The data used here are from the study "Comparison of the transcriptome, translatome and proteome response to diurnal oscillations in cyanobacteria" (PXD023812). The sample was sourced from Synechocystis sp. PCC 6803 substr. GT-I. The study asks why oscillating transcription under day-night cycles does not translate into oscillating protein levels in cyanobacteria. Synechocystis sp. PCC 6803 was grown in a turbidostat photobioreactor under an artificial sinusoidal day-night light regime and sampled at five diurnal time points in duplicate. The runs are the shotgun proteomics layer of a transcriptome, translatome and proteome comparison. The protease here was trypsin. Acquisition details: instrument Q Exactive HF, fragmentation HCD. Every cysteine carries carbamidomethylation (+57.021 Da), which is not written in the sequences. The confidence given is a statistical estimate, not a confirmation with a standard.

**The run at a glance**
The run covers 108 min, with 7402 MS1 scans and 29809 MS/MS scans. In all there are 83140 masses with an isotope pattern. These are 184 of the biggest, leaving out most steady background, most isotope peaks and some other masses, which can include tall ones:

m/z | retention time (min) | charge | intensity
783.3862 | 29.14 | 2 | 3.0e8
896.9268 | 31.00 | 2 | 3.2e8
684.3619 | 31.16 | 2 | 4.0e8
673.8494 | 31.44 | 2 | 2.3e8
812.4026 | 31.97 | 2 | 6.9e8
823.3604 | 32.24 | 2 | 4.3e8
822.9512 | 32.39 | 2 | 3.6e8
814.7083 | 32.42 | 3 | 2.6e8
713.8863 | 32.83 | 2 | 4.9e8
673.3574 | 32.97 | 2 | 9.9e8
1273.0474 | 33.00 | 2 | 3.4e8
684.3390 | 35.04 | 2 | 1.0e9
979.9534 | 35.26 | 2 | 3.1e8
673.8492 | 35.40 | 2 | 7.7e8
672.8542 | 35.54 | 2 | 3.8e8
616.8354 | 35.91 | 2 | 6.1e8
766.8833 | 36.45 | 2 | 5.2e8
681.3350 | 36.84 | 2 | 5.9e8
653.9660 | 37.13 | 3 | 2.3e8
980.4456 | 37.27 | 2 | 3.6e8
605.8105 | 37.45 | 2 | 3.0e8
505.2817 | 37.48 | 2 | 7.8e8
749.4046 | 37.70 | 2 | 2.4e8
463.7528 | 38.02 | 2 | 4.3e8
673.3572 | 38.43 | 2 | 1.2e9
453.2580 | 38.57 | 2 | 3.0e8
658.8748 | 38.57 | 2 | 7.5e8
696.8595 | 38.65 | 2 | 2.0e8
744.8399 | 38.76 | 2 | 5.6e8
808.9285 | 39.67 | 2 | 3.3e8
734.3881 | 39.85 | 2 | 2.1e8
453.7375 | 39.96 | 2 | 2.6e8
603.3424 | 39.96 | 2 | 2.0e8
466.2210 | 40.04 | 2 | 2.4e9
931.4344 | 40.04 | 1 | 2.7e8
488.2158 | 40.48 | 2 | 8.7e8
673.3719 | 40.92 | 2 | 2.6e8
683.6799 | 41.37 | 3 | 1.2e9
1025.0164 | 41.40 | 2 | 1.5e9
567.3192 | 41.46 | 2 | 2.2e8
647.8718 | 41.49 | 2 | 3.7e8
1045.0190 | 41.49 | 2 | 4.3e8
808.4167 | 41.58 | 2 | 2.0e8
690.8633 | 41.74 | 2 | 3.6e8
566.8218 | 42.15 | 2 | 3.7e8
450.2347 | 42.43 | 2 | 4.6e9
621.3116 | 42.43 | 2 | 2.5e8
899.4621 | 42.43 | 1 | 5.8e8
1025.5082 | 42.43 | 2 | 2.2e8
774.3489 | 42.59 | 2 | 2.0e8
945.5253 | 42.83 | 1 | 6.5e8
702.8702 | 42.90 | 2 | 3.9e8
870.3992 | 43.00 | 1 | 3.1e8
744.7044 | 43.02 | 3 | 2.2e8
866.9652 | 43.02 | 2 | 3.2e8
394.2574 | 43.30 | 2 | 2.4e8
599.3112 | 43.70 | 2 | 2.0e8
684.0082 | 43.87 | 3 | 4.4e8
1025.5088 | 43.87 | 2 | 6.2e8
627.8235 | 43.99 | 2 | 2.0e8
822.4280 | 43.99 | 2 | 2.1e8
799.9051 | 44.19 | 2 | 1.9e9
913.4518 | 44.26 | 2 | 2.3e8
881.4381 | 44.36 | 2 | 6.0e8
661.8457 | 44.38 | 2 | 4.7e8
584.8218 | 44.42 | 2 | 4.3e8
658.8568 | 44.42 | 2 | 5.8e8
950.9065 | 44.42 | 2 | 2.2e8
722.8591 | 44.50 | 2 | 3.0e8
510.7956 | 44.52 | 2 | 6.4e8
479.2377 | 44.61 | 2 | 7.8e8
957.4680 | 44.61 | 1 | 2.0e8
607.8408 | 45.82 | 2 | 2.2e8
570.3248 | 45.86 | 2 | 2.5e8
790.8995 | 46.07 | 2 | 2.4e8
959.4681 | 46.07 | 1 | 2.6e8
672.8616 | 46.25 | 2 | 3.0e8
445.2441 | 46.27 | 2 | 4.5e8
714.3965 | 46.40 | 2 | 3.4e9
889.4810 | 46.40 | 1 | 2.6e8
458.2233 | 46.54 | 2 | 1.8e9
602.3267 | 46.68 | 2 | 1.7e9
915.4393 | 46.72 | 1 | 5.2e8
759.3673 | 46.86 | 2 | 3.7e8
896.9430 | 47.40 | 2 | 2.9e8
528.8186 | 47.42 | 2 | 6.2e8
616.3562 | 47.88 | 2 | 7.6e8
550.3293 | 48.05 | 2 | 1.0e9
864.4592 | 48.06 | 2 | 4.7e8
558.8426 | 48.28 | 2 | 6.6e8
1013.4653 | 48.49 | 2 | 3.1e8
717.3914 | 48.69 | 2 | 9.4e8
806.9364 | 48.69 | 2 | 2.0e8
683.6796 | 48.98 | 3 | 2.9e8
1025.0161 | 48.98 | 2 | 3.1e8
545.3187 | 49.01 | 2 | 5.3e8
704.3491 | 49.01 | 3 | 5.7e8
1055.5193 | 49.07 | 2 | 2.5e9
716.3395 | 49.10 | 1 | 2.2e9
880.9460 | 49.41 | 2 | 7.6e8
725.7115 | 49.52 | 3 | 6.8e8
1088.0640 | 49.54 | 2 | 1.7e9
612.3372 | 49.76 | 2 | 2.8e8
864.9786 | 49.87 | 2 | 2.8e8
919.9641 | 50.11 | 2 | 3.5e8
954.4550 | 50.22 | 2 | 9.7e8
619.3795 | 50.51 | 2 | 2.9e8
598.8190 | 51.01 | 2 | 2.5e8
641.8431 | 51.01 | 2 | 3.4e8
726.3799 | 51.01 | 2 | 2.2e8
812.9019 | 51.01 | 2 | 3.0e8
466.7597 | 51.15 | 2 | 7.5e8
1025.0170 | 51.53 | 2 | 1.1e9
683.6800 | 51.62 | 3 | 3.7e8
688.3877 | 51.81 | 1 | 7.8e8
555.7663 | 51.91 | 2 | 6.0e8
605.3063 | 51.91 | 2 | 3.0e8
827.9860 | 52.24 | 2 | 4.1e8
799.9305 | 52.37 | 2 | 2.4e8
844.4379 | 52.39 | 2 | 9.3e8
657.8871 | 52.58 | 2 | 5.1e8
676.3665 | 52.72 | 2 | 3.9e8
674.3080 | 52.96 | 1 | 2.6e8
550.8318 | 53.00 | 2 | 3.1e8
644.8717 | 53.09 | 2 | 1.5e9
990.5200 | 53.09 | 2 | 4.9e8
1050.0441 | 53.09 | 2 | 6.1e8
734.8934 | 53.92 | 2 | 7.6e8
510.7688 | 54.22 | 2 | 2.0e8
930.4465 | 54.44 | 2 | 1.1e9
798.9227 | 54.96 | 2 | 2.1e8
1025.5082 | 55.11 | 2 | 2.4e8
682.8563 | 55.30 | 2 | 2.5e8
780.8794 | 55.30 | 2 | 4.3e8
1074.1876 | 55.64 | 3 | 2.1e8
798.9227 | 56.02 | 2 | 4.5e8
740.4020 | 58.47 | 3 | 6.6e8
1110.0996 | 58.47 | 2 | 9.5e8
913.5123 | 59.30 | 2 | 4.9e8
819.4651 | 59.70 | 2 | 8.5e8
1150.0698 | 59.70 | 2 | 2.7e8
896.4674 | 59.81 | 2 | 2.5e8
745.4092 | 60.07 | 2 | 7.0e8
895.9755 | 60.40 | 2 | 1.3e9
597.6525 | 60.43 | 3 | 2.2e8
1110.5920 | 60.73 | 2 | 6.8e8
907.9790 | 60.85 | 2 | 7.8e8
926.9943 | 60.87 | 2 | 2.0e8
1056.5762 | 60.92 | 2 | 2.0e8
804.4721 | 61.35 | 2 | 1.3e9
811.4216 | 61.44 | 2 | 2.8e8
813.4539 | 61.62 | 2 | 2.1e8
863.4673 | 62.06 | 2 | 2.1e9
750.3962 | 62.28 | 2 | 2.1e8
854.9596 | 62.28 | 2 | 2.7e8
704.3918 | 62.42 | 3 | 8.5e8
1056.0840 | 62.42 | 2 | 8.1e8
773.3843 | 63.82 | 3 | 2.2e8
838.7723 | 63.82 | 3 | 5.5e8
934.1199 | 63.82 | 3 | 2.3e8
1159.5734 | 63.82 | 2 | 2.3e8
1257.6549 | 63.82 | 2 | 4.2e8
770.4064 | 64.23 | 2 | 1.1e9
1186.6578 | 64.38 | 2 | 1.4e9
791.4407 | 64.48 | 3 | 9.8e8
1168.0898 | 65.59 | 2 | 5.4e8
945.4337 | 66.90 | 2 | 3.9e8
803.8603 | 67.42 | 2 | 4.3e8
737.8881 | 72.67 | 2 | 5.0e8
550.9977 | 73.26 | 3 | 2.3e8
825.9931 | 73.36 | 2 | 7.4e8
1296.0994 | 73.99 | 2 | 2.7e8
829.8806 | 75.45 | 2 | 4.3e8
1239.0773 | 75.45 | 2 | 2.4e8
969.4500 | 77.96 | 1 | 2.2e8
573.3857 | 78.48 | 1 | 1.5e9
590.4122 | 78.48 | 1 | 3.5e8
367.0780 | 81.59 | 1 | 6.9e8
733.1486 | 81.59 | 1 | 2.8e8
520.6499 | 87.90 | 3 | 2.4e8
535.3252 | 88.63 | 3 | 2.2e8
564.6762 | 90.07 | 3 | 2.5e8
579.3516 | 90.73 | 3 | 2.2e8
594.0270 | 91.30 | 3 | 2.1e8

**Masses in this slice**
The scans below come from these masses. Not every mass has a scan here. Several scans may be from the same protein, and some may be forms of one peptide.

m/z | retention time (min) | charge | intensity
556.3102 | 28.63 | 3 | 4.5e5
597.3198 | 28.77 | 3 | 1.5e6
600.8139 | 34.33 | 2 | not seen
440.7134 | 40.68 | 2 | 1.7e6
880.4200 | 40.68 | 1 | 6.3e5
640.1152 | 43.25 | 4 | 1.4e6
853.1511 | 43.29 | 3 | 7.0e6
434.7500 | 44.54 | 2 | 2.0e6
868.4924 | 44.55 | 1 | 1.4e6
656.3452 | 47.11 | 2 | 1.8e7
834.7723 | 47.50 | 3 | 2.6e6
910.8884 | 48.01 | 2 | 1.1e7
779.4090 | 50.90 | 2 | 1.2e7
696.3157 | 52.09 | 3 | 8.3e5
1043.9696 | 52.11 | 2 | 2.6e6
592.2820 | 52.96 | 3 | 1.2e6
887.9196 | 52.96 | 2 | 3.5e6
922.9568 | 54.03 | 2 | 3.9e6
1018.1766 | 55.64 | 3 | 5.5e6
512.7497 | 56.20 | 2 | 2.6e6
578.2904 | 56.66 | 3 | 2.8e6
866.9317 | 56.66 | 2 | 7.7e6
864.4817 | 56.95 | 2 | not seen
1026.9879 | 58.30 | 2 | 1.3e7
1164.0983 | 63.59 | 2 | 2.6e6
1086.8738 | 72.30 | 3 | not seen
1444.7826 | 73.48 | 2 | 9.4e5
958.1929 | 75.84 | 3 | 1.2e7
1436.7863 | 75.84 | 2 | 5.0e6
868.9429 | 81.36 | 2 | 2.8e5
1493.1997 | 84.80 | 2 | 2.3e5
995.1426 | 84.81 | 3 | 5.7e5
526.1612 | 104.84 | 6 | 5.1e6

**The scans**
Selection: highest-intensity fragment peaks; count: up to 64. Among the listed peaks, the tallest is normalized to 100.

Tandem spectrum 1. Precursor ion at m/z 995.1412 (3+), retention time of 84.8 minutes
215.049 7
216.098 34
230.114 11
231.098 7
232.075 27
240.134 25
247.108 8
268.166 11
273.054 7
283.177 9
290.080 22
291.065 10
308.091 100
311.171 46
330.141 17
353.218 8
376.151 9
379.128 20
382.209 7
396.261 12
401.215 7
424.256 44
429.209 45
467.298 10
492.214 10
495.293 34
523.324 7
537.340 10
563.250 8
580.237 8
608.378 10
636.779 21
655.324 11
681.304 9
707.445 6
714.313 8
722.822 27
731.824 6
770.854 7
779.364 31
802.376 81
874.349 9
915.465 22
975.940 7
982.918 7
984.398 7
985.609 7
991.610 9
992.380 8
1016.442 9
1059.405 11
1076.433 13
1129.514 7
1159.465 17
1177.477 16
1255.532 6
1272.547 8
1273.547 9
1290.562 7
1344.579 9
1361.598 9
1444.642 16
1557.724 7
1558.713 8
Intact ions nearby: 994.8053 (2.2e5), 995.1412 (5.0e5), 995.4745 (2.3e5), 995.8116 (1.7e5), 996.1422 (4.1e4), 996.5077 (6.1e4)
Peak assignments:
m/z 216.10: b2+
m/z 231.10: internal TE
m/z 232.08: internal AC
m/z 240.13: internal PAA
m/z 290.08: y2-H2O+
m/z 308.09: y2+
m/z 311.17: internal PAAA
m/z 330.14: b3+
m/z 353.22: internal LPAA
m/z 379.13: y3+
m/z 401.22: a4+
m/z 424.26: internal PAAAL
m/z 429.21: b4+
m/z 492.21: y4+
m/z 495.29: internal PAAALA
m/z 563.25: y5+
m/z 802.38: y8+
m/z 874.35: b8+
m/z 915.47: y9+
m/z 1059.41: b10-NH3+
m/z 1076.43: b10+
m/z 1159.47: b11-H2O+
m/z 1177.48: b11+
m/z 1272.55: b12-H2O+
m/z 1273.55: b12-NH3+
m/z 1290.56: b12+
m/z 1344.58: b13-NH3+
m/z 1361.60: b13+
m/z 1444.64: b14-H2O+
m/z 1557.72: b15-H2O+
m/z 1558.71: b15-NH3+
Shortlist:
1. NTNVTDNDMATLATLYTEVLPAAALACE via the M+1 peak: 0.99
Protein: Slr1928 protein (slr1928, P74480)

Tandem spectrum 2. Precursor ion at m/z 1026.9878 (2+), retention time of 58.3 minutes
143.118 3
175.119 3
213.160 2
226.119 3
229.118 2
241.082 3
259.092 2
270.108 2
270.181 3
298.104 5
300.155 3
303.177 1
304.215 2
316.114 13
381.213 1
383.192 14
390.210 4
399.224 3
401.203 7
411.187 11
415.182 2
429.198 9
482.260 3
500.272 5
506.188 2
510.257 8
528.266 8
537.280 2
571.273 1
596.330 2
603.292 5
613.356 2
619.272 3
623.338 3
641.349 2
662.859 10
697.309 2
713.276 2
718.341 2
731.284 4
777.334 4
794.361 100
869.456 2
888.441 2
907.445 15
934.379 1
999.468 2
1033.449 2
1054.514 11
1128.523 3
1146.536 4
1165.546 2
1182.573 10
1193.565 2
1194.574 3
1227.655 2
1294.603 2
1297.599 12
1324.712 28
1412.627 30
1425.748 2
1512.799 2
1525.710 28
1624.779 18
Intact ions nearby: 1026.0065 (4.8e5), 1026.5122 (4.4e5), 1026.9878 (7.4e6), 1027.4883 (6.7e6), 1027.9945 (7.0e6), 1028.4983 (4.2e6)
Peak assignments:
m/z 175.12: y1+
m/z 213.16: internal IV
m/z 229.12: internal ID
m/z 241.08: b2-H2O+
m/z 259.09: b2+
m/z 270.18: internal GIV
m/z 298.10: b3-H2O+
m/z 300.16: internal EGI
m/z 303.18: y2+
m/z 316.11: b3+
m/z 390.21: y3+
m/z 399.22: internal EGIV
m/z 401.20: a4+
m/z 411.19: b4-H2O+
m/z 429.20: b4+
m/z 500.27: a5+
m/z 506.19: internal DDQF
m/z 510.26: b5-H2O+
m/z 528.27: b5+
m/z 537.28: y4+
m/z 613.36: a6+
m/z 623.34: b6-H2O+
m/z 641.35: b6+
m/z 697.31: y5+
m/z 777.33: y6-NH3+
m/z 794.36: y6+
m/z 907.45: y7+
m/z 999.47: b9+
m/z 1054.51: y8+
m/z 1128.52: b10-H2O+
m/z 1146.54: b10+
m/z 1165.55: y9-NH3+
m/z 1182.57: y9+
m/z 1297.60: y10+
m/z 1412.63: y11+
m/z 1525.71: y12+
m/z 1624.78: y13+
Shortlist:
1. EEGIVIDDQFIPCFSQR: 0.99
Protein: Glyceraldehyde-3-phosphate dehydrogenase 1 (gap1, P49433)

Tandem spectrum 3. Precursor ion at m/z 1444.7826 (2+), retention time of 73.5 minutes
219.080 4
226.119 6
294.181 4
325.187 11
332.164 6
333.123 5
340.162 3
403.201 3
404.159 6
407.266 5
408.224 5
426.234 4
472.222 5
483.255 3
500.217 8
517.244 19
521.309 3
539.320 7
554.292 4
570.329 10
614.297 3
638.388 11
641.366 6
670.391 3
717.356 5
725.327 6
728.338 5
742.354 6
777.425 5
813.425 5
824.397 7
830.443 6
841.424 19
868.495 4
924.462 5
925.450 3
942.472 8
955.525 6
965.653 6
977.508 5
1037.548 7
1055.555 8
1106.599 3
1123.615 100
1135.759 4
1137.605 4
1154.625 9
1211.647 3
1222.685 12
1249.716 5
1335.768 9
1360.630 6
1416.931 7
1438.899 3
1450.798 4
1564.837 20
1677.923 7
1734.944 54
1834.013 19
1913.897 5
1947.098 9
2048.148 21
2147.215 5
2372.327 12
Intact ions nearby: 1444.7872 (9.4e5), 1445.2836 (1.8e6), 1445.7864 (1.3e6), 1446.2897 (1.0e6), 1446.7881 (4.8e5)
Peak assignments:
m/z 219.08: internal AM[Oxidation]
m/z 226.12: internal PQ
m/z 294.18: y2+
m/z 325.19: internal PQV
m/z 332.16: b3+
m/z 333.12: internal M[Oxidation]AN
m/z 340.16: internal NPQ
m/z 403.20: b4+
m/z 404.16: internal AM[Oxidation]AN
m/z 407.27: y3+
m/z 426.23: internal PQVT
m/z 483.26: internal PASNL
m/z 500.22: b5-NH3+
m/z 517.24: b5+
m/z 539.32: internal PQVTL
m/z 554.29: internal PASNLA
m/z 570.33: y4+
m/z 614.30: b6+
m/z 638.39: internal PQVTLV
m/z 641.37: y5+
m/z 725.33: b7-NH3+
m/z 742.35: b7+
m/z 777.43: b8-CH4SO+
m/z 813.43: a8+
m/z 824.40: b8-NH3+
m/z 841.42: b8+
m/z 868.50: y7+
m/z 924.46: b9-H2O+
m/z 925.45: b9-NH3+
m/z 942.47: b9+
m/z 955.53: y8+
m/z 1037.55: b10-H2O+
m/z 1055.56: b10+
m/z 1106.60: y10-NH3+
m/z 1123.62: y10+
m/z 1137.61: b11-NH3+
m/z 1154.63: b11+
m/z 1211.65: b12+
m/z 1222.69: y11+
m/z 1335.77: y12+
m/z 1450.80: y13+
m/z 1564.84: y14+
m/z 1677.92: y15+
m/z 1734.94: y16+
m/z 1834.01: y17+
m/z 1947.10: y18+
m/z 2048.15: y19+
m/z 2147.22: y20+
m/z 2372.33: y22+
Shortlist:
1. IAM[Oxidation]ANPQVTLVGINDLVPASNLAYLFK: 0.99
Protein: Glyceraldehyde-3-phosphate dehydrogenase 1 (gap1, P49433)

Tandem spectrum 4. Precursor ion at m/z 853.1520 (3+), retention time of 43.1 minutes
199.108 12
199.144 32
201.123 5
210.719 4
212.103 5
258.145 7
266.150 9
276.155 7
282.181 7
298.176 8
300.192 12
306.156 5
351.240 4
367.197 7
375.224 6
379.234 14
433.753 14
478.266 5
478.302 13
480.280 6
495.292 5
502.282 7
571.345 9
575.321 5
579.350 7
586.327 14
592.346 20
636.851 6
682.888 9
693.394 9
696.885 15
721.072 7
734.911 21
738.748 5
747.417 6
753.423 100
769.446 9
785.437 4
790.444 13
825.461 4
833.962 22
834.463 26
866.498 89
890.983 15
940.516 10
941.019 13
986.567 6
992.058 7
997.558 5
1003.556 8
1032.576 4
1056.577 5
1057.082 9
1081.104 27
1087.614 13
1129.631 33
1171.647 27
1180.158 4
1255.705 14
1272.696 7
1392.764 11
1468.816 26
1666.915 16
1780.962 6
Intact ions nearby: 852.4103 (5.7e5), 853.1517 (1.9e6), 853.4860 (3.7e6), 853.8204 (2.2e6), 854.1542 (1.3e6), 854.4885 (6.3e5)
Peak assignments:
m/z 199.11: internal TP
m/z 199.14: b2+
m/z 201.12: internal VT
m/z 212.10: internal NP
m/z 258.15: y2-H2O+
m/z 266.15: internal PPA
m/z 276.16: y2+
m/z 282.18: b3-H2O+
m/z 298.18: internal VTP
m/z 300.19: b3+
m/z 306.16: internal PAH
m/z 367.20: internal TPPA
m/z 375.22: y3+
m/z 379.23: b4-H2O+
m/z 433.75: y8++
m/z 478.30: internal PPAIV
m/z 495.29: internal PAIVN
m/z 502.28: y9++
m/z 571.35: y5+
m/z 586.33: y11++
m/z 592.35: internal PPAIVN
m/z 636.85: y12++
m/z 734.91: y14++
m/z 753.42: y22+++
m/z 769.45: y7+
m/z 785.44: y15++
m/z 833.96: y16++
m/z 834.46: y16++ isotope
m/z 866.50: y8+
m/z 890.98: y17++
m/z 940.52: y18++
m/z 941.02: y18++ isotope
m/z 1003.56: y9+
m/z 1032.58: y20++
m/z 1056.58: y10-H2O+
m/z 1081.10: y21++
m/z 1129.63: y22++
m/z 1171.65: y11+
m/z 1180.16: y23++
m/z 1272.70: y12+
m/z 1468.82: y14+
m/z 1666.92: y16+
m/z 1780.96: y17+
Shortlist:
1. VVTPPAIVNPTPVTPAHPPTPVVEK: 0.99
Protein: Uncharacterized protein slr1353 (slr1353, P42350)

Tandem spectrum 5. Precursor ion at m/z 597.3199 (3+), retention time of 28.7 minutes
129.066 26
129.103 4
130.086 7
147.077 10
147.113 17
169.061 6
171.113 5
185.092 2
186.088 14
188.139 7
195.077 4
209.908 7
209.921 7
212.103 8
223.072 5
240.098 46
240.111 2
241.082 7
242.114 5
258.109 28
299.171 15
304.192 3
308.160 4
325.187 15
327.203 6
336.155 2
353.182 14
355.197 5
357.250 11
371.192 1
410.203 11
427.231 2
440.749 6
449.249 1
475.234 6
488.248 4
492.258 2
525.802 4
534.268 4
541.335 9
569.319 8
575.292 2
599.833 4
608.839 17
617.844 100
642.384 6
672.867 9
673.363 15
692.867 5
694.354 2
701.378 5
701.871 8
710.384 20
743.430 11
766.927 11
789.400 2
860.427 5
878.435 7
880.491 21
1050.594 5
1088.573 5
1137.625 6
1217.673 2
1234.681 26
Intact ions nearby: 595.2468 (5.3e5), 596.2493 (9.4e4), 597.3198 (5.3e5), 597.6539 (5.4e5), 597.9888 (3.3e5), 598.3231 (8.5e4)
Peak assignments:
m/z 129.10: y1-H2O+
m/z 130.09: y1-NH3+
m/z 147.11: y1+
m/z 171.11: internal IG
m/z 185.09: internal PS
m/z 186.09: internal GQ
m/z 240.10: b2-H2O+
m/z 241.08: b2-NH3+
m/z 242.11: internal PSG
m/z 258.11: b2+
m/z 299.17: internal QIG
m/z 353.18: b3-H2O+
m/z 355.20: internal PSGI
m/z 357.25: y3+
m/z 371.19: b3+
m/z 410.20: b4-H2O+
m/z 427.23: internal QIGQ
m/z 440.75: y8++
m/z 492.26: internal PSGIH
m/z 525.80: y10++
m/z 541.34: y5+
m/z 569.32: y11++
m/z 608.84: y12-H2O++
m/z 617.84: y12++
m/z 642.38: y6+
m/z 672.87: y13-H2O++
m/z 673.36: y13-NH3++
m/z 701.38: y14-H2O++
m/z 701.87: y14-NH3++
m/z 710.38: y14++
m/z 743.43: y7+
m/z 766.93: y15++
m/z 880.49: y8+
m/z 1050.59: y10+
m/z 1137.63: y11+
m/z 1234.68: y12+
Shortlist:
1. EQIGQPSGIHTTPSPIK: 0.99
Protein: Response regulator Rre1 (rre1, P72781)

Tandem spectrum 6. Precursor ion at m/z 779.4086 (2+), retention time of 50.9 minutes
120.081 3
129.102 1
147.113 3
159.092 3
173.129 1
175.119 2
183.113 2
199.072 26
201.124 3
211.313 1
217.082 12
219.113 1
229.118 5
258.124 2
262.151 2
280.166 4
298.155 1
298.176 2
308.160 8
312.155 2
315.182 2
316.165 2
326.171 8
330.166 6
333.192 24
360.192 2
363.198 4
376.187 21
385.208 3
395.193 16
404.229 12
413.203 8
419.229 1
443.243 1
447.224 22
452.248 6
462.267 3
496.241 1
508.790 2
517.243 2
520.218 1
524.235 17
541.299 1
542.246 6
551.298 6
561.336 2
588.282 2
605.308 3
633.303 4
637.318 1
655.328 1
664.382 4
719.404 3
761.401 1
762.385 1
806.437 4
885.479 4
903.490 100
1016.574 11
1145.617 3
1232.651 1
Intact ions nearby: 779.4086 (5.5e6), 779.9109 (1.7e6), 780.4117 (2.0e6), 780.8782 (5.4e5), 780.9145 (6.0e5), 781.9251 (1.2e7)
Peak assignments:
m/z 173.13: internal LS-CO
m/z 175.12: y1+
m/z 183.11: internal LS-H2O
m/z 199.07: internal SE-H2O
m/z 201.12: internal LS
m/z 217.08: internal SE
m/z 262.15: y2+
m/z 298.18: a3+
m/z 308.16: b3-H2O+
m/z 312.16: internal LSE-H2O
m/z 326.17: b3+
m/z 330.17: internal LSE
m/z 363.20: y3+
m/z 385.21: a4+
m/z 395.19: b4-H2O+
m/z 413.20: b4+
m/z 443.24: y9-H2O++
m/z 452.25: y9++
m/z 462.27: y4+
m/z 508.79: y10++
m/z 524.24: b5-H2O+
m/z 541.30: internal PSGTVV
m/z 542.25: b5+
m/z 561.34: y5+
m/z 637.32: b6-H2O+
m/z 655.33: b6+
m/z 719.40: y7+
m/z 806.44: y8+
m/z 885.48: y9-H2O+
m/z 903.49: y9+
m/z 1016.57: y10+
m/z 1145.62: y11+
m/z 1232.65: y12+
Shortlist:
1. [Gln->pyro-Glu]-QTLSELPSGTVVTSR: 0.99
Protein: Sll1961 protein (sll1961, P73804)

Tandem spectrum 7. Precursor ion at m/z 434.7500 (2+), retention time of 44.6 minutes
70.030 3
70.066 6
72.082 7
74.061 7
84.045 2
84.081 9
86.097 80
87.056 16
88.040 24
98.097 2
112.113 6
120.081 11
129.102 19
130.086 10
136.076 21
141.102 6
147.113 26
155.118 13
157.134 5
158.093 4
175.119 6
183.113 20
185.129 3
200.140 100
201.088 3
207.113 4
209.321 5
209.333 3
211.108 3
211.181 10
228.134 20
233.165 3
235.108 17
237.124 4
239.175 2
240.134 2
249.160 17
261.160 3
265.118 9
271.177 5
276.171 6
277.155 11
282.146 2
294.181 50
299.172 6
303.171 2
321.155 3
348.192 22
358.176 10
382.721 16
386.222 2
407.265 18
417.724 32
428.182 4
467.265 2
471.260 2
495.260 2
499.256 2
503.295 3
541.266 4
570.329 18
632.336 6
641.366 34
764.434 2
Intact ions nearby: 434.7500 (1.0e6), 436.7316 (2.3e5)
Compared with scan 3, this peptide measures about 2020.07 Da lighter. The peaks in common include scan 3's y2+, y3+, y4+ and y5+.
Peak assignments:
m/z 84.08: Imm-K-NH3
m/z 86.10: Imm-L/I
m/z 87.06: a1+
m/z 120.08: Imm-F
m/z 129.10: y1-H2O+
m/z 130.09: y1-NH3+
m/z 136.08: Imm-Y
m/z 147.11: y1+
m/z 157.13: internal LA-CO
m/z 185.13: internal LA
m/z 200.14: a2+
m/z 207.11: internal AY-CO
m/z 211.11: b2-NH3+
m/z 228.13: b2+
m/z 233.17: internal LF-CO
m/z 235.11: internal AY
m/z 261.16: internal LF
m/z 271.18: a3+
m/z 276.17: y2-H2O+
m/z 277.16: y2-NH3+
m/z 282.15: b3-NH3+
m/z 294.18: y2+
m/z 299.17: b3+
m/z 348.19: internal LAY
m/z 407.27: y3+
m/z 495.26: internal AYLF
m/z 570.33: y4+
m/z 641.37: y5+
Shortlist:
1. NLAYLFK: 0.98
Protein: Glyceraldehyde-3-phosphate dehydrogenase 1 (gap1, P49433)

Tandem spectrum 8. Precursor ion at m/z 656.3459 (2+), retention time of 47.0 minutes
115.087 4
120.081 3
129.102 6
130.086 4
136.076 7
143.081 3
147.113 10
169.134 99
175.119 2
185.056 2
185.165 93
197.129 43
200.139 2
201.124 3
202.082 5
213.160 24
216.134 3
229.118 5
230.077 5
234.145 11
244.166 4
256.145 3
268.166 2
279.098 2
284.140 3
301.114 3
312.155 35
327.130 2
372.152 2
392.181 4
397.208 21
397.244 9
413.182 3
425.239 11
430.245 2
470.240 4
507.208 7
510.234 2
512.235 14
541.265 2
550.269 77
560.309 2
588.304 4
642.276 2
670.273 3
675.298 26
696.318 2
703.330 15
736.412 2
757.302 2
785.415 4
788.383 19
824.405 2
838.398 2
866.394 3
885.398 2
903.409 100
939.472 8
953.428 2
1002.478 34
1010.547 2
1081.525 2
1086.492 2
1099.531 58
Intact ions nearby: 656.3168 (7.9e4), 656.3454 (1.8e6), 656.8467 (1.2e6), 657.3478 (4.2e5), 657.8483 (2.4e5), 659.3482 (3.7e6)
Peak assignments:
m/z 129.10: y1-H2O+
m/z 130.09: y1-NH3+
m/z 136.08: Imm-Y
m/z 147.11: y1+
m/z 169.13: internal PV-CO
m/z 185.17: a2+
m/z 197.13: internal PV
m/z 201.12: internal DI-CO
m/z 213.16: b2+
m/z 216.13: y2-H2O+
m/z 229.12: internal DI
m/z 234.15: y2+
m/z 279.10: internal YD
m/z 312.16: internal PVD
m/z 392.18: internal DIY
m/z 397.21: y3+
m/z 425.24: internal IPVD
m/z 507.21: internal DIYD
m/z 512.24: y4+
m/z 541.27: y9-H2O++
m/z 550.27: y9++
m/z 588.30: internal PVDIY
m/z 675.30: y5+
m/z 703.33: internal PVDIYD
m/z 788.38: y6+
m/z 885.40: y7-H2O+
m/z 903.41: y7+
m/z 1002.48: y8+
m/z 1081.53: y9-H2O+
m/z 1099.53: y9+
Shortlist:
1. VIPVDIYDYSK: 0.99
Protein: Sll1961 protein (sll1961, P73804)

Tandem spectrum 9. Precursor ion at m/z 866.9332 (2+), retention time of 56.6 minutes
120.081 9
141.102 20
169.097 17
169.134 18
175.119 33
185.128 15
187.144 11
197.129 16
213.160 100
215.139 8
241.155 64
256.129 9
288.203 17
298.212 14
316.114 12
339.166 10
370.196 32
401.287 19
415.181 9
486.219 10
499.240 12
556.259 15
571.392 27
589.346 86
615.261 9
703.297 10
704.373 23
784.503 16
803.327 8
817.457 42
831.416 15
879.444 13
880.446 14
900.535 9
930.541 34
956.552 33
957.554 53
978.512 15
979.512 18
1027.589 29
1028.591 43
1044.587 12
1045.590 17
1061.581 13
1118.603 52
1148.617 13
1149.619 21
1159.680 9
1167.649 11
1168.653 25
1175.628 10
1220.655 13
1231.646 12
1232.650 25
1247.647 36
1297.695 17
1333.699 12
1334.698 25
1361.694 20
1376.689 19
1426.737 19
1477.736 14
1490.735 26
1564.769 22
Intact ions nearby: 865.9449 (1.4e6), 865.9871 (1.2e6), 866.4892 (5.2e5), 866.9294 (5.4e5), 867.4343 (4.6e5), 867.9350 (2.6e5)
Peak assignments:
m/z 120.08: Imm-F
m/z 141.10: a2+
m/z 169.10: b2+
m/z 175.12: y1+
m/z 256.13: b3+
m/z 316.11: internal EEG
m/z 339.17: b4-H2O+
m/z 415.18: internal PSTE
m/z 486.22: b5+
m/z 589.35: y5+
m/z 615.26: b6+
m/z 704.37: y6+
m/z 803.33: b8+
m/z 817.46: y7+
m/z 831.42: y15++
m/z 930.54: y8+
m/z 1061.58: y9+
m/z 1118.60: y10+
m/z 1247.65: y11+
m/z 1376.69: y12+
m/z 1477.74: y13+
m/z 1564.77: y14+
Shortlist:
1. APSTEEGMILDGPLFR: 0.99
Protein: Sll1961 protein (sll1961, P73804)

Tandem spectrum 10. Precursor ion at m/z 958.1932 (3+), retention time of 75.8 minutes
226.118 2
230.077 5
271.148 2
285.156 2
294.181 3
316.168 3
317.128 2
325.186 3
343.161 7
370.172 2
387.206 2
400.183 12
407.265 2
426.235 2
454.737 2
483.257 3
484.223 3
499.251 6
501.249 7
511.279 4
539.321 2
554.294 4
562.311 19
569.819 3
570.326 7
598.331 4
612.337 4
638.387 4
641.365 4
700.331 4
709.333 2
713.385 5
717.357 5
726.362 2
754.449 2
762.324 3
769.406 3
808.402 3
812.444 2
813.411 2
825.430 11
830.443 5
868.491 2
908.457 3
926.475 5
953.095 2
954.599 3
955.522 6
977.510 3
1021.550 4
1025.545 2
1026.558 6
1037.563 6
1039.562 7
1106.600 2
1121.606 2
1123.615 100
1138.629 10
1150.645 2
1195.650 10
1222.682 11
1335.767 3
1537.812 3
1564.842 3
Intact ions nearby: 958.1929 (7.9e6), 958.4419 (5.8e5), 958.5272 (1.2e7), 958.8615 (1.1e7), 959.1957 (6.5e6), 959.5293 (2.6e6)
Compared with scan 3, the neutral mass is about 15.99 Da lighter. The peaks in common include that scan's y4+, y5+, y7+, y8+, y10+, y11+, y12+ and y14+. Moved by the same mass: that scan's b3+ to 316.17, b4+ to 387.21, b5+ to 501.25, b7+ to 726.36, b8+ to 825.43.
Peak assignments:
m/z 226.12: internal PQ
m/z 230.08: internal ND
m/z 285.16: internal GIN
m/z 294.18: y2+
m/z 316.17: b3+
m/z 317.13: internal MAN
m/z 325.19: internal PQV
m/z 343.16: internal IND
m/z 370.17: internal PASN
m/z 387.21: b4+
m/z 400.18: internal GIND
m/z 407.27: y3+
m/z 426.24: y7-NH3++
m/z 483.26: internal PASNL
m/z 484.22: b5-NH3+
m/z 501.25: b5+
m/z 539.32: internal PQVTL
m/z 554.29: internal PASNLA
m/z 562.31: y10++
m/z 570.33: y4+
m/z 638.39: internal PQVTLV
m/z 641.37: y5+
m/z 709.33: b7-NH3+
m/z 726.36: b7+
m/z 754.45: y6+
m/z 808.40: b8-NH3+
m/z 825.43: b8+
m/z 868.49: y7+
m/z 908.46: b9-H2O+
m/z 926.48: b9+
m/z 955.52: y8+
m/z 1021.55: b10-H2O+
m/z 1026.56: y9+
m/z 1039.56: b10+
m/z 1121.61: b11-NH3+
m/z 1123.62: y10+
m/z 1138.63: b11+
m/z 1195.65: b12+
m/z 1222.68: y11+
m/z 1335.77: y12+
m/z 1537.81: b15+
m/z 1564.84: y14+
Shortlist:
1. IAMANPQVTLVGINDLVPASNLAYLFK: 0.99
Protein: Glyceraldehyde-3-phosphate dehydrogenase 1 (gap1, P49433)

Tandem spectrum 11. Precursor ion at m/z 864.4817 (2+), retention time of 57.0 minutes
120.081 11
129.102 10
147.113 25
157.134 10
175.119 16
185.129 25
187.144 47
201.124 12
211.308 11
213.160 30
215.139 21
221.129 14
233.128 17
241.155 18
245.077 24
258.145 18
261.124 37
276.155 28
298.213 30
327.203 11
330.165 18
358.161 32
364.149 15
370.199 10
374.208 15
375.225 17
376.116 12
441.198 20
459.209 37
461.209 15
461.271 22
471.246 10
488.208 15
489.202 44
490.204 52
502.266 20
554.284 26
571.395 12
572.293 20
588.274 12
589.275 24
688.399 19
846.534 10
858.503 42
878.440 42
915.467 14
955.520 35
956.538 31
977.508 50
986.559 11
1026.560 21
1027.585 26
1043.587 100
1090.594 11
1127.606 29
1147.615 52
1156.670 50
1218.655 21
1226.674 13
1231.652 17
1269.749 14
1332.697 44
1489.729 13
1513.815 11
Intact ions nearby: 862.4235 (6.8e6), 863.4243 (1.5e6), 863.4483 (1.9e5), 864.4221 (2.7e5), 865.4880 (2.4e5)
Peak assignments:
m/z 129.10: y1-H2O+
m/z 147.11: y1+
m/z 187.14: a2+
m/z 215.14: b2+
m/z 330.17: b3+
m/z 358.16: internal IDE
m/z 441.20: b4-H2O+
m/z 459.21: b4+
m/z 461.27: y4+
m/z 471.25: internal IDEL
m/z 554.28: b5-H2O+
m/z 572.29: b5+
m/z 688.40: y6+
m/z 858.50: y8+
m/z 986.56: y9+
m/z 1026.56: y10-NH3+
m/z 1043.59: y10+
m/z 1156.67: y11+
m/z 1269.75: y12+
m/z 1513.82: y14+
Shortlist:
1. TIDELLGQGLNLSQVK: 0.99
Protein: Sll1961 protein (sll1961, P73804)

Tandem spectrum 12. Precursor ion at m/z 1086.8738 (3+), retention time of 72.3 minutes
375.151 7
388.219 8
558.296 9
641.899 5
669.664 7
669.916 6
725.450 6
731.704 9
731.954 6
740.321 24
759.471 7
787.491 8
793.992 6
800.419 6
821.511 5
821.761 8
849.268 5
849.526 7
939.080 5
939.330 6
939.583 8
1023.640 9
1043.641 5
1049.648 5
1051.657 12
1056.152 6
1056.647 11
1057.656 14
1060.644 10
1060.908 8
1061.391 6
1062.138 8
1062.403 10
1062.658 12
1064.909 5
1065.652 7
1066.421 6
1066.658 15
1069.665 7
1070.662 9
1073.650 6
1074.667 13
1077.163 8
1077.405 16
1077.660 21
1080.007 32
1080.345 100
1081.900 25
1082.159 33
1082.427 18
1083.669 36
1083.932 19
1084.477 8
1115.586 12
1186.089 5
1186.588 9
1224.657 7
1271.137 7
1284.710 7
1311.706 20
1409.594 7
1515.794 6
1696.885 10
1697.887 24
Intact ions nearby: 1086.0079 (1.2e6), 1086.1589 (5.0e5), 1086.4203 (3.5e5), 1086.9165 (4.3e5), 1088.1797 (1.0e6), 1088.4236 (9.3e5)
Peak assignments:
m/z 388.22: y4+
m/z 800.42: y8+
m/z 1186.09: y23++
m/z 1186.59: y23++ isotope
m/z 1271.14: y25++
Shortlist:
1. ILDDNFGIVEGLMTTVHAMTATQPTVDGPSK: 0.60
Protein: Glyceraldehyde-3-phosphate dehydrogenase 1 (gap1, P49433), if the peptide is right

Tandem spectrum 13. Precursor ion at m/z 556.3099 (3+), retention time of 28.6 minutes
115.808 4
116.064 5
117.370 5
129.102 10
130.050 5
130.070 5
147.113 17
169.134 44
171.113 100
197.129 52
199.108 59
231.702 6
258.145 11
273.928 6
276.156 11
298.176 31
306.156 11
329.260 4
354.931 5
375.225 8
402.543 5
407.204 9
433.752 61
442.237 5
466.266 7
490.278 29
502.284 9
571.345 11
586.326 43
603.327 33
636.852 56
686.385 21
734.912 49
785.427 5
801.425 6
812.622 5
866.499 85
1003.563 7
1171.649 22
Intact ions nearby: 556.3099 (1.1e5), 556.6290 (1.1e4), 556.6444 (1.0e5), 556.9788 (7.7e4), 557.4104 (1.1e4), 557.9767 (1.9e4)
Compared with scan 4, this peptide measures about 890.53 Da lighter. The peaks in common include scan 4's y8+, y8++, y9+, y9++, y11+, y11++, y12++ and y14++.
Peak assignments:
m/z 129.10: y1-H2O+
m/z 130.07: y2-NH3++
m/z 147.11: y1+
m/z 169.13: internal PV-CO
m/z 171.11: a2+
m/z 197.13: internal PV
m/z 199.11: b2+
m/z 258.15: y2-H2O+
m/z 276.16: y2+
m/z 298.18: internal TPV
m/z 306.16: internal PAH
m/z 375.23: y3+
m/z 407.20: internal TPAH
m/z 433.75: y8++
m/z 466.27: internal PVTPA
m/z 490.28: y14+++
m/z 502.28: y9++
m/z 571.35: y5+
m/z 586.33: y11++
m/z 603.33: internal PVTPAH
m/z 636.85: y12++
m/z 686.39: y13++
m/z 734.91: y14++
m/z 801.43: b8+
m/z 866.50: y8+
m/z 1003.56: y9+
m/z 1171.65: y11+
Shortlist:
1. PTPVTPAHPPTPVVEK: 0.99
Protein: Uncharacterized protein slr1353 (slr1353, P42350)

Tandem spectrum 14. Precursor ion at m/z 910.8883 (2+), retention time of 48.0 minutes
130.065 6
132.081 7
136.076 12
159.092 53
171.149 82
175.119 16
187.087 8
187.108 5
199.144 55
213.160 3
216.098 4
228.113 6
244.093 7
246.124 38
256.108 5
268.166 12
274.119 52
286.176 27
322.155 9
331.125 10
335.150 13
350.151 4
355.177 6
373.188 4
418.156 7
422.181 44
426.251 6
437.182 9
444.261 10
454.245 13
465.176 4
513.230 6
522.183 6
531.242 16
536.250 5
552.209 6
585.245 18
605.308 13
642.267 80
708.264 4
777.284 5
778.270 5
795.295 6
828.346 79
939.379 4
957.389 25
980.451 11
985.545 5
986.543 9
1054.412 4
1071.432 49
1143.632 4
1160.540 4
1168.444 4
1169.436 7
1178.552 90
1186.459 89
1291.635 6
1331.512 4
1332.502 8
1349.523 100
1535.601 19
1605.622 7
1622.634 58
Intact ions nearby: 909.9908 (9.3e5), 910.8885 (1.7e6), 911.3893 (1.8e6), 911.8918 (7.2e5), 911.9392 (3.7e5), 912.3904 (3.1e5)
Peak assignments:
m/z 136.08: Imm-Y
m/z 159.09: Imm-W
m/z 171.15: a2+
m/z 175.12: y1+
m/z 187.11: internal VS
m/z 199.14: b2+
m/z 216.10: internal NE-CO
m/z 244.09: internal NE
m/z 246.12: internal SW-CO
m/z 256.11: internal SW-H2O
m/z 268.17: b3-H2O+
m/z 274.12: internal SW
m/z 286.18: b3+
m/z 322.16: internal WY-CO
m/z 335.15: y2+
m/z 350.15: internal WY
m/z 355.18: internal VSW-H2O
m/z 373.19: internal VSW
m/z 422.18: y3+
m/z 437.18: internal SWY
m/z 454.25: b4-H2O+
m/z 465.18: internal WYD
m/z 522.18: internal YDNE
m/z 536.25: internal VSWY
m/z 552.21: internal SWYD
m/z 585.25: y4+
m/z 642.27: y5+
m/z 828.35: y6+
m/z 939.38: y7-H2O+
m/z 957.39: y7+
m/z 1054.41: y8-NH3+
m/z 1071.43: y8+
m/z 1168.44: y9-H2O+
m/z 1169.44: y9-NH3+
m/z 1186.46: y9+
m/z 1331.51: y10-H2O+
m/z 1332.50: y10-NH3+
m/z 1349.52: y10+
m/z 1535.60: y11+
m/z 1622.63: y12+
Shortlist:
1. VVSWYDNEWGYSCR: 0.99
Protein: Glyceraldehyde-3-phosphate dehydrogenase 1 (gap1, P49433)

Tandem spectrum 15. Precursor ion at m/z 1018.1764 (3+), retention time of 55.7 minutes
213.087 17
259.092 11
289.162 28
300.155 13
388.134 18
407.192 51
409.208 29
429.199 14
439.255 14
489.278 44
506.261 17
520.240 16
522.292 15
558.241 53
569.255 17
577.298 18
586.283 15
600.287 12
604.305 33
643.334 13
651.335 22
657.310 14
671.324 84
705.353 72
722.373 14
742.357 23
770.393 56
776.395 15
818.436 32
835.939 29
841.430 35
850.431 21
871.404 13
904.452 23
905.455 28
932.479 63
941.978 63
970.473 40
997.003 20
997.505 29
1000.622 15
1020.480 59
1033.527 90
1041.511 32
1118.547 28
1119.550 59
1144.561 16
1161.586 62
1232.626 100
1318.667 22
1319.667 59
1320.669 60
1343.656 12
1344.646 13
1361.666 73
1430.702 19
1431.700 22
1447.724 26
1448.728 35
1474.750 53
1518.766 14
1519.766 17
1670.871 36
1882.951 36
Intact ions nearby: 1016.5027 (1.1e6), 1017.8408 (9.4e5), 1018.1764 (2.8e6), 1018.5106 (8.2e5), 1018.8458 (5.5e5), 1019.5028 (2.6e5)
Peak assignments: no assignments
Shortlist: unassigned

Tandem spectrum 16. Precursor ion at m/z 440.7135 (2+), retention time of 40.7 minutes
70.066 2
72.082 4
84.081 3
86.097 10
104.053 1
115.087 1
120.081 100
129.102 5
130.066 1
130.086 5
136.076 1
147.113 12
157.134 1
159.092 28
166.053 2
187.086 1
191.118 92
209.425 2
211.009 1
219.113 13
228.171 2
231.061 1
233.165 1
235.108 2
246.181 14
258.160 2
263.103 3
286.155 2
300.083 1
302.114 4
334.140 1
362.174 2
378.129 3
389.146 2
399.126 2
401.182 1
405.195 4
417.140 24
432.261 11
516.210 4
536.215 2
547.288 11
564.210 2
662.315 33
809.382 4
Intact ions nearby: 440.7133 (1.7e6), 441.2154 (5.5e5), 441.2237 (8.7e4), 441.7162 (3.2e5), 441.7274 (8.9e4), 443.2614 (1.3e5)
Peak assignments:
m/z 72.08: Imm-V
m/z 84.08: Imm-K-NH3
m/z 120.08: Imm-F
m/z 129.10: y1-H2O+
m/z 130.09: y1-NH3+
m/z 147.11: y1+
m/z 159.09: Imm-W
m/z 191.12: a2+
m/z 219.11: b2+
m/z 228.17: y2-H2O+
m/z 231.06: internal DD
m/z 235.11: internal FD-CO
m/z 246.18: y2+
m/z 258.16: internal WV-CO
m/z 263.10: internal FD
m/z 286.16: internal WV
m/z 302.11: internal DW
m/z 334.14: b3+
m/z 378.13: internal FDD
m/z 401.18: internal DWV
m/z 405.20: y6++
m/z 417.14: internal DDW
m/z 432.26: y3+
m/z 516.21: internal DDWV
m/z 547.29: y4+
m/z 564.21: internal FDDW
m/z 662.32: y5+
m/z 809.38: y6+
Shortlist:
1. AFDDWVK: 0.99
Protein: Poly(3-hydroxyalkanoate) polymerase subunit PhaE (phaE, P73389)

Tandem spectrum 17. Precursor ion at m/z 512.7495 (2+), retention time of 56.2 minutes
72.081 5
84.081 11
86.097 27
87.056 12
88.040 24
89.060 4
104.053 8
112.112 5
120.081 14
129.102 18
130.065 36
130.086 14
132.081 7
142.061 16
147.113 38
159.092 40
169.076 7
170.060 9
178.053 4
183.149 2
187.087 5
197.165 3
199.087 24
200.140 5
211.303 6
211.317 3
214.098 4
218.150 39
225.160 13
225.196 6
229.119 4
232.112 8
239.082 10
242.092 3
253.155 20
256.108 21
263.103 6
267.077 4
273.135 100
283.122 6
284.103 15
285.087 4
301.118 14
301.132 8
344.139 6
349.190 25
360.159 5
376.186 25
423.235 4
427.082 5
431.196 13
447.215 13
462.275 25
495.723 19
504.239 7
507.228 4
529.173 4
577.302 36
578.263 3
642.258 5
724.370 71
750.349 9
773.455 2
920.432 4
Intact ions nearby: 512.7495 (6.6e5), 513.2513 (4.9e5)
Peak assignments:
m/z 84.08: Imm-K-NH3
m/z 86.10: Imm-L/I
m/z 87.06: a1+
m/z 88.04: Imm-D
m/z 104.05: Imm-M
m/z 120.08: Imm-F
m/z 129.10: y1-H2O+
m/z 130.09: y1-NH3+
m/z 147.11: y1+
m/z 159.09: Imm-W
m/z 200.14: y2-H2O+
m/z 218.15: y2+
m/z 229.12: internal DL
m/z 263.10: internal FD
m/z 273.14: a2+
m/z 283.12: b2-H2O+
m/z 284.10: b2-NH3+
m/z 301.13: b2+
m/z 349.19: y3+
m/z 360.16: internal DLM
m/z 376.19: internal FDL
m/z 431.20: internal DLMA
m/z 447.22: y7-NH3++
m/z 462.28: y4+
m/z 504.24: parent-NH3++
m/z 507.23: internal FDLM
m/z 577.30: y5+
m/z 724.37: y6+
Shortlist:
1. NWFDLMAK: 0.99
Protein: Poly(3-hydroxyalkanoate) polymerase subunit PhaE (phaE, P73389)

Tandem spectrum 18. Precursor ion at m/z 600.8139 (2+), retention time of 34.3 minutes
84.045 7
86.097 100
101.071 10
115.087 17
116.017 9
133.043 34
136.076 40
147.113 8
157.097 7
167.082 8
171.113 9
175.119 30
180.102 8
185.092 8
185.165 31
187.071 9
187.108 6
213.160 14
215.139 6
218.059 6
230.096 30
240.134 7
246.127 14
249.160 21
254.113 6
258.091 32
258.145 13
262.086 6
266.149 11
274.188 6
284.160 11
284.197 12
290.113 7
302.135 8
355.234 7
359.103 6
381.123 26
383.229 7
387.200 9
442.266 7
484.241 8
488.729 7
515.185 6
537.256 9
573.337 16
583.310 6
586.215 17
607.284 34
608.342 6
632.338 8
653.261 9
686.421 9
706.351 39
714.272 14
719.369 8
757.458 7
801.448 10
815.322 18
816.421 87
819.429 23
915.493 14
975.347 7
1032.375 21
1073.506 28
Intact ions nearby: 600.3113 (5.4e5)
Peak assignments:
m/z 84.05: Imm-Q-NH3
m/z 86.10: Imm-L/I
m/z 101.07: Imm-Q
m/z 147.11: y1+
m/z 187.07: b2+
m/z 258.15: a3+
m/z 573.34: y5+
m/z 686.42: y6+
m/z 801.45: y7+
m/z 915.49: y8+
Shortlist:
1. ADVNDLANLQK: 0.99
Protein: CDP-glucose-4,6-dehydratase (rfbG, P72886)
Another precursor seems to contribute: YGCLVGYPDR (2+, m/z 600.28): y1+ 175.12, b3+ 381.12, y3+ 387.20, y5+ 607.28, y6+ 706.35

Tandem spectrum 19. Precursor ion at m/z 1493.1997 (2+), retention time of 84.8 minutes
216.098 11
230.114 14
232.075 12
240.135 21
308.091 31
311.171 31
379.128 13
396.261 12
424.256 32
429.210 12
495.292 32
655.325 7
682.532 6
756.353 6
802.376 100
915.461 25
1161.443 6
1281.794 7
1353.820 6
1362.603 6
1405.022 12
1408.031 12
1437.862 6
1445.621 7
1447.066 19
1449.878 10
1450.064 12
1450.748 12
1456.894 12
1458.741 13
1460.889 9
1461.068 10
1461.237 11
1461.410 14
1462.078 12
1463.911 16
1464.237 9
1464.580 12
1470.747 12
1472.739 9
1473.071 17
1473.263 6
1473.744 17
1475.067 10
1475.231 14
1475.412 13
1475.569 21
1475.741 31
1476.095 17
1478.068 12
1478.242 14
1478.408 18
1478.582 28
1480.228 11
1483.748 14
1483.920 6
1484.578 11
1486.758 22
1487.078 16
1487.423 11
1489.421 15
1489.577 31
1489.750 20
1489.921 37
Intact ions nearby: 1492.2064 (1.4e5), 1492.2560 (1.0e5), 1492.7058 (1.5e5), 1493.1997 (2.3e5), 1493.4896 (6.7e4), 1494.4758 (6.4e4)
Peak assignments:
m/z 216.10: b2+
m/z 240.14: internal PAA
m/z 308.09: y2+
m/z 311.17: internal PAAA
m/z 379.13: y3+
m/z 424.26: internal PAAAL
m/z 429.21: b4+
m/z 495.29: internal PAAALA
m/z 802.38: y8+
m/z 915.46: y9+
m/z 1161.44: b11-NH3+
m/z 1445.62: b14-H2O+
Shortlist:
1. NTNVTDN[Deamidated]DMATLATLYTEVLPAAALACE via the M+2 peak: 0.80
Protein: Slr1928 protein (slr1928, P74480), if the peptide is right

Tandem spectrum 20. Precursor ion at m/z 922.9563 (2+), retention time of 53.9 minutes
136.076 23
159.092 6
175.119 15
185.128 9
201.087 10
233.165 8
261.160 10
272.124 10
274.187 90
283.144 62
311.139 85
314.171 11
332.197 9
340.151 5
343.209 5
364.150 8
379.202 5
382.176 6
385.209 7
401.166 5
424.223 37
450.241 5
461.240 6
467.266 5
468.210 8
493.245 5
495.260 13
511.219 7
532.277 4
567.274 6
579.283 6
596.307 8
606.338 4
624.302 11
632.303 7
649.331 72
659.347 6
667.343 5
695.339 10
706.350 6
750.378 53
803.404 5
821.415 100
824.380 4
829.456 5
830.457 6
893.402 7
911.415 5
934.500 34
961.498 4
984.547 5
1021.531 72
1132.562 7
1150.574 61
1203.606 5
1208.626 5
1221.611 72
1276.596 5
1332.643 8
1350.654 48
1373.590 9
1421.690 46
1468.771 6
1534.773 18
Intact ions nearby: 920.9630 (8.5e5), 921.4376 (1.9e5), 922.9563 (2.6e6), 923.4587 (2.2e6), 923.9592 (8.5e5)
Peak assignments:
m/z 136.08: Imm-Y
m/z 175.12: y1+
m/z 185.13: internal LA
m/z 201.09: internal AE
m/z 233.17: internal FL-CO
m/z 261.16: internal FL
m/z 272.12: internal AEA
m/z 274.19: y2+
m/z 283.14: a2+
m/z 311.14: b2+
m/z 314.17: internal LAE
m/z 332.20: internal FLA
m/z 385.21: internal LAEA
m/z 401.17: internal AEAE
m/z 424.22: b3+
m/z 461.24: internal FLAE
m/z 467.27: a4+
m/z 495.26: b4+
m/z 567.27: y10-NH3++
m/z 596.31: a5+
m/z 624.30: b5+
m/z 632.30: y5-NH3+
m/z 649.33: y5+
m/z 667.34: a6+
m/z 695.34: b6+
m/z 750.38: y6+
m/z 803.40: y7-H2O+
m/z 821.42: y7+
m/z 824.38: b7+
m/z 893.40: b8-H2O+
m/z 911.42: b8+
m/z 934.50: y8+
m/z 1021.53: y9+
m/z 1132.56: y10-H2O+
m/z 1150.57: y10+
m/z 1203.61: y11-H2O+
m/z 1221.61: y11+
m/z 1332.64: y12-H2O+
m/z 1350.65: y12+
m/z 1421.69: y13+
m/z 1534.77: y14+
Shortlist:
1. YFLAEAESIATPYDVR: 0.99
Protein: Sll1961 protein (sll1961, P73804)

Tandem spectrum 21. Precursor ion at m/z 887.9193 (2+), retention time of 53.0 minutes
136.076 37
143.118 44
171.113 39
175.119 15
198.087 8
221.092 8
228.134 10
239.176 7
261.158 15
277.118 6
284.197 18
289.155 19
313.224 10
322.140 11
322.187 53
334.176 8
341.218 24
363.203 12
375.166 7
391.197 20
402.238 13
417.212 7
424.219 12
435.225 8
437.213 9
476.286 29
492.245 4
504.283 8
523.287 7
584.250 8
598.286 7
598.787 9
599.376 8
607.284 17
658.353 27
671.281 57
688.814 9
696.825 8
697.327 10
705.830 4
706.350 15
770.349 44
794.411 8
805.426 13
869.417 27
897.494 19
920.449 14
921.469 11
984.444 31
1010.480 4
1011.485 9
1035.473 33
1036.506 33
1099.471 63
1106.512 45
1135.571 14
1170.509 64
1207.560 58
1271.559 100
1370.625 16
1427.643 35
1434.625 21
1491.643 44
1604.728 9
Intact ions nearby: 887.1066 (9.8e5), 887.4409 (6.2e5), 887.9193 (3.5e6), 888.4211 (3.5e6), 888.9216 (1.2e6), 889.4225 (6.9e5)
Peak assignments:
m/z 136.08: Imm-Y
m/z 143.12: a2+
m/z 171.11: b2+
m/z 175.12: y1+
m/z 221.09: internal GY
m/z 284.20: b3+
m/z 313.22: a4+
m/z 322.14: internal GYT
m/z 322.19: y2+
m/z 334.18: internal LGY
m/z 341.22: b4+
m/z 435.23: internal LGYT
m/z 437.21: y3+
m/z 476.29: a5+
m/z 504.28: b5+
m/z 584.25: y4+
m/z 607.28: y5-CH4SO+
m/z 658.35: b7-H2O+
m/z 671.28: y5+
m/z 706.35: y6-CH4SO+
m/z 770.35: y6+
m/z 805.43: y7-CH4SO+
m/z 869.42: y7+
m/z 920.45: y8-CH4SO+
m/z 984.44: y8+
m/z 1035.47: y9-CH4SO+
m/z 1099.47: y9+
m/z 1106.51: y10-CH4SO+
m/z 1170.51: y10+
m/z 1207.56: y11-CH4SO+
m/z 1271.56: y11+
m/z 1370.63: y12-CH4SO+
m/z 1427.64: y13-CH4SO+
m/z 1434.63: y12+
m/z 1491.64: y13+
m/z 1604.73: y14+
Shortlist:
1. GILGYTADDVVSM[Oxidation]DFR: 0.99
Protein: Glyceraldehyde-3-phosphate dehydrogenase 1 (gap1, P49433)

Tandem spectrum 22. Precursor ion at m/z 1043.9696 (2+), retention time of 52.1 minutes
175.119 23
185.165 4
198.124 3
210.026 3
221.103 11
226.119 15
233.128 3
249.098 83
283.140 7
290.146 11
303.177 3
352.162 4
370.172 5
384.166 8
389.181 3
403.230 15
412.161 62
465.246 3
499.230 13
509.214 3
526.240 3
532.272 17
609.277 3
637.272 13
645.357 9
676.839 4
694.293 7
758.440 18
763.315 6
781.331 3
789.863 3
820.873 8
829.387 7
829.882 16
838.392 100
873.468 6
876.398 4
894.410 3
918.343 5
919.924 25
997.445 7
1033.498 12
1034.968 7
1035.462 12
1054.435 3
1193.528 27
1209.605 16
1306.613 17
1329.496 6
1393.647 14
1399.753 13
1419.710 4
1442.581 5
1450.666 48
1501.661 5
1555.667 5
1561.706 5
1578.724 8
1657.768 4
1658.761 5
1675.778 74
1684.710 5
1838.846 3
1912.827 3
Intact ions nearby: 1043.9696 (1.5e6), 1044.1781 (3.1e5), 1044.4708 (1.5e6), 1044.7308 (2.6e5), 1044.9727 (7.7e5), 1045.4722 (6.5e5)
Peak assignments:
m/z 175.12: y1+
m/z 198.12: internal PQ-CO
m/z 221.10: a2+
m/z 226.12: internal PQ
m/z 249.10: b2+
m/z 283.14: internal PQG
m/z 290.15: y2+
m/z 370.17: internal PQGS
m/z 384.17: a3+
m/z 389.18: internal YPQ
m/z 403.23: y3+
m/z 412.16: b3+
m/z 509.21: b4+
m/z 526.24: internal HYPQ
m/z 532.27: y4+
m/z 609.28: a5+
m/z 637.27: b5+
m/z 645.36: y5+
m/z 694.29: b6+
m/z 758.44: y6+
m/z 763.32: b7-H2O+
m/z 781.33: b7+
m/z 789.86: y13++
m/z 829.39: y14-H2O++
m/z 829.88: y14-NH3++
m/z 838.39: y14++
m/z 873.47: y7+
m/z 876.40: b8-H2O+
m/z 894.41: b8+
m/z 919.92: y15++
m/z 1033.50: y8+
m/z 1034.97: parent-H2O++
m/z 1035.46: parent-NH3++
m/z 1054.44: b9+
m/z 1193.53: y9+
m/z 1306.61: y10+
m/z 1329.50: b11+
m/z 1393.65: y11+
m/z 1442.58: b12+
m/z 1450.67: y12+
m/z 1555.67: b13+
m/z 1561.71: y13-NH3+
m/z 1578.72: y13+
m/z 1657.77: y14-H2O+
m/z 1658.76: y14-NH3+
m/z 1675.78: y14+
m/z 1684.71: b14+
m/z 1838.85: y15+
m/z 1912.83: b16+
Shortlist:
1. [Gln->pyro-Glu]-QHYPQGSLCCDLLEIDR: 0.99
Protein: Uncharacterized protein slr1353 (slr1353, P42350)

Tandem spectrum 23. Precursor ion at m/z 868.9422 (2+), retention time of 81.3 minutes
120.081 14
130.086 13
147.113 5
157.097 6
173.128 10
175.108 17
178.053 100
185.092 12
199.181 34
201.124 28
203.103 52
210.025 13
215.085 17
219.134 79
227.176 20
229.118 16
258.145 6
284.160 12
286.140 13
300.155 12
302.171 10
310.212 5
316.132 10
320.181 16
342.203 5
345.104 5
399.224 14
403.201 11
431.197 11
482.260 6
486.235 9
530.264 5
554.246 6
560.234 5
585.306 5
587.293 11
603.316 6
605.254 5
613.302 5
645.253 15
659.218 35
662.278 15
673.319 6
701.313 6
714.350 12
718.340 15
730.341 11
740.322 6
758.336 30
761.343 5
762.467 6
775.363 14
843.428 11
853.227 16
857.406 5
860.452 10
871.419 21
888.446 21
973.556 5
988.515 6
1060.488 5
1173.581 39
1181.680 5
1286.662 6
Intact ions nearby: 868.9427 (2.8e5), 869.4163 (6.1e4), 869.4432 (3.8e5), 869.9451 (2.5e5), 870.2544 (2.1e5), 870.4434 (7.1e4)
Peak assignments:
m/z 120.08: Imm-F
m/z 199.18: a2+
m/z 201.12: y2-H2O+
m/z 219.13: y2+
m/z 227.18: b2+
m/z 286.14: internal VEG
m/z 300.16: internal EGL
m/z 302.17: y3-H2O+
m/z 320.18: y3+
m/z 342.20: b3+
m/z 345.10: internal DDN
m/z 399.22: internal GIVE
m/z 403.20: internal GLMT
m/z 431.20: internal EGLM
m/z 554.25: b5-NH3+
m/z 603.32: y6-H2O+
m/z 701.31: b6-NH3+
m/z 718.34: b6+
m/z 758.34: b7-NH3+
m/z 775.36: b7+
m/z 860.45: a8+
m/z 871.42: b8-NH3+
m/z 888.45: b8+
m/z 1173.58: b11+
m/z 1286.66: b12+
Shortlist:
1. ILDDNFGIVEGLMTTV: 0.99
Protein: Glyceraldehyde-3-phosphate dehydrogenase 1 (gap1, P49433)

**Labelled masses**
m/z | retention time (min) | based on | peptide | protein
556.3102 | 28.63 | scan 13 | PTPVTPAHPPTPVVEK | slr1353
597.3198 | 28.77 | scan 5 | EQIGQPSGIHTTPSPIK | rre1
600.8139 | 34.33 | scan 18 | ADVNDLANLQK | rfbG
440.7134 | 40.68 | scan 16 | AFDDWVK | phaE
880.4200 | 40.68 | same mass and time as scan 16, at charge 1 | AFDDWVK | phaE
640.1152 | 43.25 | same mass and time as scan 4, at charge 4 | VVTPPAIVNPTPVTPAHPPTPVVEK | slr1353
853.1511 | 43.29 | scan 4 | VVTPPAIVNPTPVTPAHPPTPVVEK | slr1353
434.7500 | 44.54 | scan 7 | NLAYLFK | gap1
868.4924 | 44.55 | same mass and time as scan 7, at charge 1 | NLAYLFK | gap1
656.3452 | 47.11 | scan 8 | VIPVDIYDYSK | Sll1961 protein (P73804)
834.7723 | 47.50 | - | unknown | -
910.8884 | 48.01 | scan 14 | VVSWYDNEWGYSCR | gap1
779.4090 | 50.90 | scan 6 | [Gln->pyro-Glu]-QTLSELPSGTVVTSR | Sll1961 protein (P73804)
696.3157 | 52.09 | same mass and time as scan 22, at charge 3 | [Gln->pyro-Glu]-QHYPQGSLCCDLLEIDR | slr1353
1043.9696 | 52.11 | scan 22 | [Gln->pyro-Glu]-QHYPQGSLCCDLLEIDR | slr1353
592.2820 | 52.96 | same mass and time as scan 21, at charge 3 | GILGYTADDVVSM[Oxidation]DFR | gap1
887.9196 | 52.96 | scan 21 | GILGYTADDVVSM[Oxidation]DFR | gap1
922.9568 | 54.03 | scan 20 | YFLAEAESIATPYDVR | Sll1961 protein (P73804)
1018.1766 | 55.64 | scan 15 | unknown | -
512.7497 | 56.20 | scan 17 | NWFDLMAK | phaE
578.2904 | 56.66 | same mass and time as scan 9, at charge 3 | APSTEEGMILDGPLFR | Sll1961 protein (P73804)
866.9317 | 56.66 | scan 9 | APSTEEGMILDGPLFR | Sll1961 protein (P73804)
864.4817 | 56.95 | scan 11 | TIDELLGQGLNLSQVK | Sll1961 protein (P73804)
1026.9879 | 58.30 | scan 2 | EEGIVIDDQFIPCFSQR | gap1
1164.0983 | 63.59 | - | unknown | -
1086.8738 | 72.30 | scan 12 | ILDDNFGIVEGLMTTVHAMTATQPTVDGPSK (uncertain) | gap1, if the peptide is right
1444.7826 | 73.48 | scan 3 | IAM[Oxidation]ANPQVTLVGINDLVPASNLAYLFK | gap1
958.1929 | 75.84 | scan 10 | IAMANPQVTLVGINDLVPASNLAYLFK | gap1
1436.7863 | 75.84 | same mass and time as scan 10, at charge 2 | IAMANPQVTLVGINDLVPASNLAYLFK | gap1
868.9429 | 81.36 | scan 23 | ILDDNFGIVEGLMTTV | gap1
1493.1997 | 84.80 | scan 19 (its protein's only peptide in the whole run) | NTNVTDN[Deamidated]DMATLATLYTEVLPAAALACE via the M+2 peak (uncertain) | Slr1928 protein (P74480), if the peptide is right (rests on one peptide)
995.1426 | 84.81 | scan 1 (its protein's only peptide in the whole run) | NTNVTDNDMATLATLYTEVLPAAALACE via the M+1 peak | Slr1928 protein (P74480) (rests on one peptide)
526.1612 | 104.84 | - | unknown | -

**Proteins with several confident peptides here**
- Scans 2, 3, 7, 10, 14, 21 and 23: 6 peptides of Glyceraldehyde-3-phosphate dehydrogenase 1 (gap1, P49433). These scans cover residues 19-45, 61-77, 164-179, 273-288 and 311-324 of its 339 residues. Scan 12 may belong here too.
- Scans 4, 13 and 22: 3 peptides of Uncharacterized protein slr1353 (slr1353, P42350). These scans cover residues 12-28 and 114-138 of its 291 residues.
- Scans 6, 8, 9, 11 and 20: 5 peptides of Sll1961 protein (sll1961, P73804). These scans cover residues 124-139, 151-166 and 220-261 of its 388 residues.
- Scans 16 and 17: 2 peptides of Poly(3-hydroxyalkanoate) polymerase subunit PhaE (phaE, P73389). These scans cover residues 29-36 and 194-200 of its 330 residues.